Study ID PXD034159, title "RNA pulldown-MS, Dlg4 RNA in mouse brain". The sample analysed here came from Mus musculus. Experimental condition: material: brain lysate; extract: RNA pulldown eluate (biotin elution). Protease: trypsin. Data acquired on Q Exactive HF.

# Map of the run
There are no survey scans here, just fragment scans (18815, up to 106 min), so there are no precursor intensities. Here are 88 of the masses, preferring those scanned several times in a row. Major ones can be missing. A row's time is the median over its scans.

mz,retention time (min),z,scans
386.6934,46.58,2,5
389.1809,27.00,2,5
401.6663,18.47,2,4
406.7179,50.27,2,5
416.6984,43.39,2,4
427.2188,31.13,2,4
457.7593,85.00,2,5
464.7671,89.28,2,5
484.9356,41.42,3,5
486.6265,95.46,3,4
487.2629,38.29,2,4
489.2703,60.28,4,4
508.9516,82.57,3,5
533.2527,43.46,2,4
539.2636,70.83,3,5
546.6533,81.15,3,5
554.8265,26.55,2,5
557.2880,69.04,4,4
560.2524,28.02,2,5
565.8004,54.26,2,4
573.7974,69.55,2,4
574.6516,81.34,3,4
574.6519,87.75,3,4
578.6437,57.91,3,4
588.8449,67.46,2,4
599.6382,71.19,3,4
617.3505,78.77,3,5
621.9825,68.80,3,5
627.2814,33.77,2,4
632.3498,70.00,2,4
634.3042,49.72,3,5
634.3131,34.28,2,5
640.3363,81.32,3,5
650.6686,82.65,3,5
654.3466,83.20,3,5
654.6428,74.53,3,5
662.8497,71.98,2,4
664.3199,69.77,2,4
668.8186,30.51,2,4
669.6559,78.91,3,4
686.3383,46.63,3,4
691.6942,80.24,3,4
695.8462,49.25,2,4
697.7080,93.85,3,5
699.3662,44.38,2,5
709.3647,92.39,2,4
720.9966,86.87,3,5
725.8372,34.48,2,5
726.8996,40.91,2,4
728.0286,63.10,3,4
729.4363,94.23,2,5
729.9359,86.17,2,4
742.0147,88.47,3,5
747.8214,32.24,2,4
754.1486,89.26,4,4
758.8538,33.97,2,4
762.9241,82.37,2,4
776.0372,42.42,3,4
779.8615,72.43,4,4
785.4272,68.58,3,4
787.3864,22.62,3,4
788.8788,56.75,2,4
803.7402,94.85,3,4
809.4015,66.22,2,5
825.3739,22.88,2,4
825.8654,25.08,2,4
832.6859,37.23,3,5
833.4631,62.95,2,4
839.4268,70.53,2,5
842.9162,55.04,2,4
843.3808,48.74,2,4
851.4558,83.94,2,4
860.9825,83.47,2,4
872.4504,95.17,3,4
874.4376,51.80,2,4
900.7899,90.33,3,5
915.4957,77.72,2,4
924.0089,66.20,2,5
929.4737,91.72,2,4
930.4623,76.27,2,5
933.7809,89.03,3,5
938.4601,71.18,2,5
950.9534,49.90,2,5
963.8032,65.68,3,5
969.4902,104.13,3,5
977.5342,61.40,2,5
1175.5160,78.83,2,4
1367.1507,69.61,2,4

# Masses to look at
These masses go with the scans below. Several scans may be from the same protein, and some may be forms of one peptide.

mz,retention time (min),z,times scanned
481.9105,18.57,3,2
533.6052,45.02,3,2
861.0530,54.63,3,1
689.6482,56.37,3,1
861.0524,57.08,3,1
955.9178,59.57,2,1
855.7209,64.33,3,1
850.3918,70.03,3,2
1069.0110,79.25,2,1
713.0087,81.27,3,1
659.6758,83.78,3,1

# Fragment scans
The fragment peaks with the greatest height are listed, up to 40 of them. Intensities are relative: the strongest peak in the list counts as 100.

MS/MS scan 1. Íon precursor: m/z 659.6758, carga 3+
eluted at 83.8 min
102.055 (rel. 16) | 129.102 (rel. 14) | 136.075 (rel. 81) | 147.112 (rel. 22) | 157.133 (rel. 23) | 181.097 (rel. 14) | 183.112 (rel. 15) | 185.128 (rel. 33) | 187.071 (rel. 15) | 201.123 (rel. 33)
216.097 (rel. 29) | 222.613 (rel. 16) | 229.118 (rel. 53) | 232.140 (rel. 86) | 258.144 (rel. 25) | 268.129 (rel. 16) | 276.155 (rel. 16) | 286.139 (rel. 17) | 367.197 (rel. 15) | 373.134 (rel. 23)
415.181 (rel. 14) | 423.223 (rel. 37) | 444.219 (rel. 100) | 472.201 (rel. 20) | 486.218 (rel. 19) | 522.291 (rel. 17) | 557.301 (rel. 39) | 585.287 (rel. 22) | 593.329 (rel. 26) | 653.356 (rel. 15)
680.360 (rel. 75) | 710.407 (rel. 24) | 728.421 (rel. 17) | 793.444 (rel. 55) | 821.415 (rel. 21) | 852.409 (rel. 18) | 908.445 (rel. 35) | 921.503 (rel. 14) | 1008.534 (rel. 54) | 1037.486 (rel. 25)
First choice: LDADAVSPTVSQLSAVFEK [confident, 99%]
What each peak is: 680.360: y6, 793.444: y7, 1008.534: y9, 229.118: b2, 423.223: y3, 201.123: a2, 216.097: int SQ, 593.329: y5, 258.144: y2-H2O, 373.134: int DADA, 585.287: b6, 147.112: y1, 486.218: b5, 852.409: b9-H2O, 286.139: int DAV, 522.291: y4, 276.155: y2, 102.055: immonium E, 187.071: int DA, 653.356: y12²⁺, 921.503: y8, 415.181: b4, 129.102: y1-H2O
Likely co-fragmented peptide: LALETTVLVESYTLPDGR, charge 3, m/z 659.69; its peaks: 185.128: b2, 232.140: y2, 444.219: y4, 557.301: y5, 728.421: b7, 821.415: y7, 908.445: y8, 1037.486: y9

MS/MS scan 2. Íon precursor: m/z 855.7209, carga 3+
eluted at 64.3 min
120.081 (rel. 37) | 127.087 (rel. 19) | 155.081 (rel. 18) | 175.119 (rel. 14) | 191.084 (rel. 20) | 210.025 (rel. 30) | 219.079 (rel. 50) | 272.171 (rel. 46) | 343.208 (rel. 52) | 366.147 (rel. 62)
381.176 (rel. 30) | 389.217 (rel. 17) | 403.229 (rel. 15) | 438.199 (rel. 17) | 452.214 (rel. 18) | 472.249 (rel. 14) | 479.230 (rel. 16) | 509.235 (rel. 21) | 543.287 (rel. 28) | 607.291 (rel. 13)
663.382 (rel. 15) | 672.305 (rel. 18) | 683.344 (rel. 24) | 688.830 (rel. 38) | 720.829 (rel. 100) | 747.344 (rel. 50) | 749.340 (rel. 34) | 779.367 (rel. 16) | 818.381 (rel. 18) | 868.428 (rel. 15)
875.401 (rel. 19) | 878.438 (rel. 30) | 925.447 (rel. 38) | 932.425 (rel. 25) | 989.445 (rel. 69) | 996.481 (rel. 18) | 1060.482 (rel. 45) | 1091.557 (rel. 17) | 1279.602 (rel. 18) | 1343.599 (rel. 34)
First choice: SMFLQMGTTAGPPGEAGGGAGM[Oxidation]AEAPR [confident, 99%]
What each peak is: 720.829: y16²⁺, 989.445: y11, 366.147: b3, 343.208: y3, 747.344: y7, 219.079: b2, 272.171: y2, 1060.482: y12, 688.830: y16-CH4SO²⁺, 925.447: y11-CH4SO, 120.081: immonium F, 1343.599: y15, 749.340: y17²⁺, 381.176: int PPGE, 543.287: y5, 932.425: y10, 683.344: y7-CH4SO, 509.235: int PPGEAG, 191.084: a2, 875.401: y9, 127.087: int GP-CO, 996.481: y12-CH4SO, 452.214: int PPGEA, 155.081: int GP, 1279.602: y15-CH4SO, 818.381: y8, 672.305: y15²⁺, 389.217: int FLQ, 479.230: b4, 868.428: y10-CH4SO, 472.249: y4, 175.119: y1, 607.291: b5

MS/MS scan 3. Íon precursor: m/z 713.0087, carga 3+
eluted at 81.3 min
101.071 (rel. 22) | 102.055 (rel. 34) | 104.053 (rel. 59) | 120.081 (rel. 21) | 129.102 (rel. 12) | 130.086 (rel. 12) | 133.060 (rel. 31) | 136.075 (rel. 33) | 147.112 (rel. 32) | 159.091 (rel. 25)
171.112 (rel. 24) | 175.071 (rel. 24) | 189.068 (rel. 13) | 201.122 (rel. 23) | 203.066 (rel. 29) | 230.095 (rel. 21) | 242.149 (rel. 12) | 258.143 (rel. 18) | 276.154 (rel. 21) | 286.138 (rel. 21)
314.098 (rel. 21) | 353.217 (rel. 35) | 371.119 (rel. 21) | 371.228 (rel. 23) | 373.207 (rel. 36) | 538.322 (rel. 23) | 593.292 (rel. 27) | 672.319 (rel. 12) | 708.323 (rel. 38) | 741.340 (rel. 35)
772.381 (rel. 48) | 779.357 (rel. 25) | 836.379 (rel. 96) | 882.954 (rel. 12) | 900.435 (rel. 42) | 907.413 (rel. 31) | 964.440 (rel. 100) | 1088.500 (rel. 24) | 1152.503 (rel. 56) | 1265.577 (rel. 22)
First choice: DSEGLGISIIGMGAGADM[Oxidation]GLEK [confident, 99%]
What each peak is: 964.440: y10, 836.379: y8, 104.053: immonium M, 1152.503: y12, 772.381: y8-CH4SO, 900.435: y10-CH4SO, 708.323: y6, 741.340: b8-H2O, 102.055: immonium E, 147.112: y1, 907.413: y9, 203.066: b2, 593.292: y5, 779.357: y7, 175.071: a2, 1088.500: y12-CH4SO, 171.112: int GL, 371.228: y3-H2O, 201.122: int IS, 1265.577: y13, 314.098: b3-H2O, 371.119: b4-H2O, 276.154: y2, 258.143: y2-H2O, 189.068: int GM, 130.086: y1-NH3, 129.102: y1-H2O, 672.319: b7

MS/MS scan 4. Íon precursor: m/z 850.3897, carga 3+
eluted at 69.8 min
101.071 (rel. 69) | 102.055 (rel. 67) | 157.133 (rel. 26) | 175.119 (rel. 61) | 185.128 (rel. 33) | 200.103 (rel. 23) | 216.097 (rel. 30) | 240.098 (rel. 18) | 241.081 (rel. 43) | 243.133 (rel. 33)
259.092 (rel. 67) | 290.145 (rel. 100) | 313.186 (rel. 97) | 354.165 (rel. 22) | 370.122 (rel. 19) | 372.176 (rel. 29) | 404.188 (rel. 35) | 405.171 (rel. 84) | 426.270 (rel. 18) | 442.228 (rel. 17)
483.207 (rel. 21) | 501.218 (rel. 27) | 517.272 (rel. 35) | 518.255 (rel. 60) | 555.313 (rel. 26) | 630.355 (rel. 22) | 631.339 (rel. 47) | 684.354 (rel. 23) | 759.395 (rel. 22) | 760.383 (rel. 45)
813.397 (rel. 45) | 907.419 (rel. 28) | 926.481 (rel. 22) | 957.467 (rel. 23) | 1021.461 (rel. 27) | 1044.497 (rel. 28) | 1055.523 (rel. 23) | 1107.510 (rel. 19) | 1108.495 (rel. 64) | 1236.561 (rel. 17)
First choice: IAQLEEELEEEQSNM[Oxidation]ELLNDR via the M+1 peak [probable, 90%]
What each peak is: 290.145: y2, 313.186: b3, 101.071: immonium Q, 102.055: immonium E, 259.092: int EE, 175.119: y1, 813.397: b7, 241.081: int EE-H2O, 517.272: y4, 404.188: y3, 185.128: b2, 243.133: int LE, 216.097: int QS, 372.176: int LEE, 501.218: int LEEE, 157.133: a2, 555.313: b5, 1055.523: b9, 684.354: b6, 200.103: int AQ, 630.355: y5, 759.395: y6, 926.481: b8, 354.165: int LEE-H2O, 1107.510: y9, 426.270: b4, 442.228: int AQLE

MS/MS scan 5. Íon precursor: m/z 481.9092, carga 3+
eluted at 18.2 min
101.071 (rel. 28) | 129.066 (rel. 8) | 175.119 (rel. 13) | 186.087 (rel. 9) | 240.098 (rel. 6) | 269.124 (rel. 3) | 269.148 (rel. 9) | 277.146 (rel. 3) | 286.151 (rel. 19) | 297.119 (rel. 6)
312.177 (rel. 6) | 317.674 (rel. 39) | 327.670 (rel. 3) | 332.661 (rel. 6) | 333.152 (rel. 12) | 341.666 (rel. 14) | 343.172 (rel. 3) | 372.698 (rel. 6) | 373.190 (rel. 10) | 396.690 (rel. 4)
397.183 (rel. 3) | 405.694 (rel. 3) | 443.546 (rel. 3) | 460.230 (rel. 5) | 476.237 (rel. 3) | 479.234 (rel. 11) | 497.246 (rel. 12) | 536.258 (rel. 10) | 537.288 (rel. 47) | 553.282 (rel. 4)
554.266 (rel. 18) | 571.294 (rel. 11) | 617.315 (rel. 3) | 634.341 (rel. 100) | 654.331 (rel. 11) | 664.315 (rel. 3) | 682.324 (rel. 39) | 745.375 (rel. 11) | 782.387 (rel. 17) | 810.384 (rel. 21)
First choice: ERGPGGQQPPQHR [confident, 99%]
What each peak is: 634.341: y5, 537.288: y4, 682.324: b7, 317.674: y5²⁺, 101.071: immonium Q, 810.384: b8, 286.151: b2, 554.266: b6, 782.387: a8, 341.666: b7²⁺, 175.119: y1, 333.152: b7-NH3²⁺, 497.246: b5, 745.375: y6-NH3, 654.331: a7, 479.234: b5-H2O, 536.258: b6-H2O, 373.190: y6-NH3²⁺, 186.087: int GQ, 269.148: y4²⁺, 332.661: b7-H2O²⁺, 312.177: y2, 460.230: int PPQH, 396.690: b8-H2O²⁺, 617.315: y5-NH3, 397.183: b8-NH3²⁺, 269.124: b2-NH3, 343.172: b3, 476.237: parent-NH3³⁺, 405.694: b8²⁺, 664.315: b7-H2O

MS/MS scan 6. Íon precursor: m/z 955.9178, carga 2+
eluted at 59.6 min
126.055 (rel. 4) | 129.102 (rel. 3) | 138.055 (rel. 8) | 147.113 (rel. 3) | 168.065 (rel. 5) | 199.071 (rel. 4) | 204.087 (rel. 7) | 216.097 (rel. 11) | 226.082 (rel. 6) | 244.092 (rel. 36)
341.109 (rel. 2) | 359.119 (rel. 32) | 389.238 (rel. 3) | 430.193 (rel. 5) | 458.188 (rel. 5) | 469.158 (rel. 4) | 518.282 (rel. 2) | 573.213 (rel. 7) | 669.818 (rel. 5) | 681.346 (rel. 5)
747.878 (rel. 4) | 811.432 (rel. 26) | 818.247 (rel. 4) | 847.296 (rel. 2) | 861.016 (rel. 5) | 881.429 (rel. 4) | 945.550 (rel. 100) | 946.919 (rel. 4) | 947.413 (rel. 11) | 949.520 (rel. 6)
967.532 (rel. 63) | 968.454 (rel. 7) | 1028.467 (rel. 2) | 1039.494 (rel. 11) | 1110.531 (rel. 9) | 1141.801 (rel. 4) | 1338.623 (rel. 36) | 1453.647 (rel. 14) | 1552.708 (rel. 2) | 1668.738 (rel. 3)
First choice: NEDVDPMAASAEYELEK [confident, 99%]
What each peak is: 244.092: b2, 1338.623: y12, 359.119: b3, 1453.647: y13, 216.097: a2, 947.413: parent-NH3²⁺, 1039.494: y9, 1110.531: y10, 968.454: y8, 573.213: b5, 226.082: b2-H2O, 430.193: a4, 681.346: y5, 669.818: y12²⁺, 458.188: b4, 881.429: y7, 946.919: parent-H2O²⁺, 129.102: y1-H2O, 147.113: y1, 389.238: y3, 1552.708: y14, 341.109: b3-H2O, 518.282: y4

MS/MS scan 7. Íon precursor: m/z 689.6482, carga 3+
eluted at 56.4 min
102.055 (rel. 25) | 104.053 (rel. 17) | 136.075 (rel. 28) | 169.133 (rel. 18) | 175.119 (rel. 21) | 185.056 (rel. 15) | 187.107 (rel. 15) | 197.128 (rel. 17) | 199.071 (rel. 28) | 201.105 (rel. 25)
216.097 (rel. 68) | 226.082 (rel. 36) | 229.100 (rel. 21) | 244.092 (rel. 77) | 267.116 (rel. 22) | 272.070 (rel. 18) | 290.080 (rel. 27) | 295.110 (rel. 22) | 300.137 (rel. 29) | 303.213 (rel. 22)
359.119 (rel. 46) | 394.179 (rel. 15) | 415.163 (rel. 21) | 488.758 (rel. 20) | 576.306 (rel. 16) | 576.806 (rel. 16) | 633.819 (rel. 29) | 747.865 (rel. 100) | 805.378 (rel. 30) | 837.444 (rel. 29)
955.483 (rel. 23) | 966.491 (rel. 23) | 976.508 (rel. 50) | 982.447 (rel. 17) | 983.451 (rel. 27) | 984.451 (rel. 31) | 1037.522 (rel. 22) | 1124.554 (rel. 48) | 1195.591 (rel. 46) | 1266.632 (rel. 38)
Relative to scan 6, this peptide measures about 156.10 Da heavier. The peaks in common include scan 6's b2 and b3. Moved by the same mass: that scan's y1 to 303.213 (y2 here), y5 to 837.444 (y6 here), y7 to 1037.522 (y8 here), y8 to 1124.554 (y9 here), y9 to 1195.591 (y10 here).
First choice: NEDVDPMAASAEYELEKR [confident, 99%]
What each peak is: 747.865: y13²⁺, 244.092: b2, 216.097: a2, 1124.554: y9, 1195.591: y10, 359.119: b3, 1266.632: y11, 226.082: b2-H2O, 805.378: y14²⁺, 633.819: y11²⁺, 837.444: y6, 300.137: int PMA, 136.075: immonium Y, 201.105: int PM-CO, 102.055: immonium E, 966.491: y7, 1037.522: y8, 303.213: y2, 175.119: y1, 229.100: int PM, 415.163: int DPMA, 104.053: immonium M

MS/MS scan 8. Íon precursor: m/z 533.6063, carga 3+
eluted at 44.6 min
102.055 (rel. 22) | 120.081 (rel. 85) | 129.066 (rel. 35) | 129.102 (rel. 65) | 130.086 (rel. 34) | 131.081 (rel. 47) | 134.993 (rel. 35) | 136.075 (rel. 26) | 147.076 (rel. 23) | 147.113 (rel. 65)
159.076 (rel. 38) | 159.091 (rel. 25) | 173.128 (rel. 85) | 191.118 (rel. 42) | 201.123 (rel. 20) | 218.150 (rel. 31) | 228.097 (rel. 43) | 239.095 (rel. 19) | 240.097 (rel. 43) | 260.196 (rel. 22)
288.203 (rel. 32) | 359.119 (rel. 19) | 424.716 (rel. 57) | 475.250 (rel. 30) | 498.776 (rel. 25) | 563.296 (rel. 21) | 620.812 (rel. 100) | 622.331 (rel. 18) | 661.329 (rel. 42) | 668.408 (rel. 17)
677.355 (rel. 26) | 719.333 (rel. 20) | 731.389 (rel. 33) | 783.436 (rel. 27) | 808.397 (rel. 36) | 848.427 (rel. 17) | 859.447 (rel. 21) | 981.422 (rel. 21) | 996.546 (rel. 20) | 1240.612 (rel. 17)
First choice: ASSLN[Deamidated]ENVDHSALLK [confident, 99%]
What each peak is: 620.812: y11²⁺, 129.102: y1-H2O, 147.113: y1, 131.081: a2, 228.097: b3-H2O, 159.076: b2, 130.086: y1-NH3, 783.436: y7, 677.355: y12²⁺, 498.776: y9²⁺, 102.055: immonium E, 260.196: y2, 563.296: y10²⁺, 996.546: y9, 359.119: int N[Deamidated]EN, 1240.612: y11, 668.408: y6

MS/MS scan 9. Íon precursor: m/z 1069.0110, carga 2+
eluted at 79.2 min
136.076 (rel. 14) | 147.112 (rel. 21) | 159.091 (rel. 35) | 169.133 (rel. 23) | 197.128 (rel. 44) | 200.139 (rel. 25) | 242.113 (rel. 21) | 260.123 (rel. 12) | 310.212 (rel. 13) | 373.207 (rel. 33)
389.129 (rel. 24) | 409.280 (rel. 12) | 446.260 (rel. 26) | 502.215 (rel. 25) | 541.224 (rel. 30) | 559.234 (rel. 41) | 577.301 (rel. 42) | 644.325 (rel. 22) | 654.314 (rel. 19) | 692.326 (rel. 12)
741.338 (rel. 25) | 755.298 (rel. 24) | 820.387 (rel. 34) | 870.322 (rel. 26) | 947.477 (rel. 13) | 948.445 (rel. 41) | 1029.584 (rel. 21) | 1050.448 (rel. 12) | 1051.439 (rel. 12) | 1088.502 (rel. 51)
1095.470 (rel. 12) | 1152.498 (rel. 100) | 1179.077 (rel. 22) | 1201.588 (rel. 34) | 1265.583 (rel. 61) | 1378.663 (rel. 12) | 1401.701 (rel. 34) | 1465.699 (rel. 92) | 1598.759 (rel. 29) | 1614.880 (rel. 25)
The same neutral mass as scan 3, at another charge, but 2 min earlier. A modification may sit on another residue here, which would move the fragments between the two sites. Shared peaks include that scan's y1, y12 and y13.
First choice: DSEGLGISIIGM[Oxidation]GAGADMGLEK [confident, 99%]
What each peak is: 1152.498: y12, 1465.699: y15, 1265.583: y13, 1088.502: y12-CH4SO, 577.301: y5, 559.234: b6, 948.445: y10, 1401.701: y15-CH4SO, 1201.588: y13-CH4SO, 820.387: y8, 541.224: b6-H2O, 446.260: y4, 741.338: b8-H2O, 502.215: b5, 389.129: b4, 147.112: y1, 654.314: b7-H2O, 1095.470: y11, 692.326: y6, 1378.663: y14

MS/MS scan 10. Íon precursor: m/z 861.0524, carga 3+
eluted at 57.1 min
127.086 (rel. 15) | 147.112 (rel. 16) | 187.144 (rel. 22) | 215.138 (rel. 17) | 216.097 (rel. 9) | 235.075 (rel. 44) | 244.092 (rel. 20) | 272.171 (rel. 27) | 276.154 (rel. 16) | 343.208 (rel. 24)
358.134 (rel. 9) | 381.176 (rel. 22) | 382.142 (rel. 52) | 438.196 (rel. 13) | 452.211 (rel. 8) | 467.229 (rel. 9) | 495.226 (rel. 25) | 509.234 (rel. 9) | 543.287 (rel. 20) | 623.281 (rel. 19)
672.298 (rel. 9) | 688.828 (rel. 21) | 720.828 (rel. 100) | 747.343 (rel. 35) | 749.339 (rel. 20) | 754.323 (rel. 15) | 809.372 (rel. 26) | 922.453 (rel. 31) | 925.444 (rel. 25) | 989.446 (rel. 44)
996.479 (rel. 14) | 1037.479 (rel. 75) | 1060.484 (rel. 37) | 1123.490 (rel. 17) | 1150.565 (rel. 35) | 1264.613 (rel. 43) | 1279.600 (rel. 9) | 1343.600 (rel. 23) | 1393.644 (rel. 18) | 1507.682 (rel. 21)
Compared with scan 2, the neutral mass is about 15.99 Da heavier. Shared peaks include that scan's y5, y7, y11, y12, y15, y15²⁺, y16²⁺ and y17²⁺. Shifted by that mass: that scan's b2 to 235.075, b3 to 382.142, b4 to 495.226, b5 to 623.281.
First choice: SM[Oxidation]FLQMGTTAGPPGEAGGGAGM[Oxidation]AEAPR [confident, 99%]
What each peak is: 720.828: y16²⁺, 382.142: b3, 235.075: b2, 989.446: y11, 1060.484: y12, 747.343: y7, 272.171: y2, 495.226: b4, 925.444: y11-CH4SO, 343.208: y3, 1343.600: y15, 381.176: int PPGE, 688.828: y16-CH4SO²⁺, 543.287: y5, 749.339: y17²⁺, 623.281: b5, 1123.490: b11-H2O, 754.323: b6, 996.479: y12-CH4SO, 672.298: y15²⁺, 509.234: int PPGEAG, 1279.600: y15-CH4SO, 467.229: a4, 452.211: int PPGEA

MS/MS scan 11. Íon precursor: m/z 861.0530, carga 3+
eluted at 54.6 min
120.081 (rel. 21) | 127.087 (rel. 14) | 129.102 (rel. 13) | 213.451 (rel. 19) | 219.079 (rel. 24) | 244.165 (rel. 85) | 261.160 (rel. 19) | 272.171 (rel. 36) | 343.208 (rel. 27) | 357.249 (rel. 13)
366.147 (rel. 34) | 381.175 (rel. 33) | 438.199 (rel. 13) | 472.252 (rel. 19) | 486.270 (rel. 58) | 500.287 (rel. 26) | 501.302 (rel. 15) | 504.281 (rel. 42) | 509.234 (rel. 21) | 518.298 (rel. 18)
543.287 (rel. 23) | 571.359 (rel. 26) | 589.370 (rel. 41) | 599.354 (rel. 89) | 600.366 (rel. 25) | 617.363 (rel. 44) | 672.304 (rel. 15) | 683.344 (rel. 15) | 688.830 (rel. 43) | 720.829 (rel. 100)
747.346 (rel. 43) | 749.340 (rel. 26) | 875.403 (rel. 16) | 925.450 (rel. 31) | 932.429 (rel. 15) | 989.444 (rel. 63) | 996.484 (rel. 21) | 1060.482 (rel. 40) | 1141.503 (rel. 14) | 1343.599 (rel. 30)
Same precursor as scan 10, but 2 min earlier. A modification may sit on another residue here, which would move the fragments between the two sites. Recurring here: scan 10's y5, y7, y11, y12, y15, y15²⁺, y16²⁺ and y17²⁺.
First choice: SMFLQM[Oxidation]GTTAGPPGEAGGGAGM[Oxidation]AEAPR [confident, 99%]
What each peak is: 720.829: y16²⁺, 989.444: y11, 688.830: y16-CH4SO²⁺, 747.346: y7, 1060.482: y12, 272.171: y2, 366.147: b3, 381.175: int PPGE, 925.450: y11-CH4SO, 1343.599: y15, 343.208: y3, 749.340: y17²⁺, 219.079: b2, 543.287: y5, 120.081: immonium F, 509.234: int PPGEAG, 996.484: y12-CH4SO, 261.160: int FL, 472.252: y4, 875.403: y9, 932.429: y10, 683.344: y7-CH4SO, 672.304: y15²⁺, 1141.503: b11

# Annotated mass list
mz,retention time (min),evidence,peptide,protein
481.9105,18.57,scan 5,ERGPGGQQPPQHR,Ppp1r9b
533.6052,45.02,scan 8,ASSLN[Deamidated]ENVDHSALLK,Ppp1r9b
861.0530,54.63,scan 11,SMFLQM[Oxidation]GTTAGPPGEAGGGAGM[Oxidation]AEAPR,Ppp1r9b
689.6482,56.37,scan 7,NEDVDPMAASAEYELEKR,Ppp1r9b
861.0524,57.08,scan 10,SM[Oxidation]FLQMGTTAGPPGEAGGGAGM[Oxidation]AEAPR,Ppp1r9b
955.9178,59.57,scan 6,NEDVDPMAASAEYELEK,Ppp1r9b
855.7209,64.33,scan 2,SMFLQMGTTAGPPGEAGGGAGM[Oxidation]AEAPR,Ppp1r9b
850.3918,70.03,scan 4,IAQLEEELEEEQSNM[Oxidation]ELLNDR via the M+1 peak,Myh10
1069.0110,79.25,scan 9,DSEGLGISIIGM[Oxidation]GAGADMGLEK,Ppp1r9b
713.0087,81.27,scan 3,DSEGLGISIIGMGAGADM[Oxidation]GLEK,Ppp1r9b
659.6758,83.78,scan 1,LDADAVSPTVSQLSAVFEK,Ppp1r9b

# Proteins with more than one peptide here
- Scans 1, 2, 3, 5, 6, 7, 8, 9, 10 and 11: 7 peptides of Neurabin-2 (Ppp1r9b, Q6R891). These scans cover residues 59-85, 98-112, 199-217, 269-281, 471-488 and 502-523 of its 817 residues.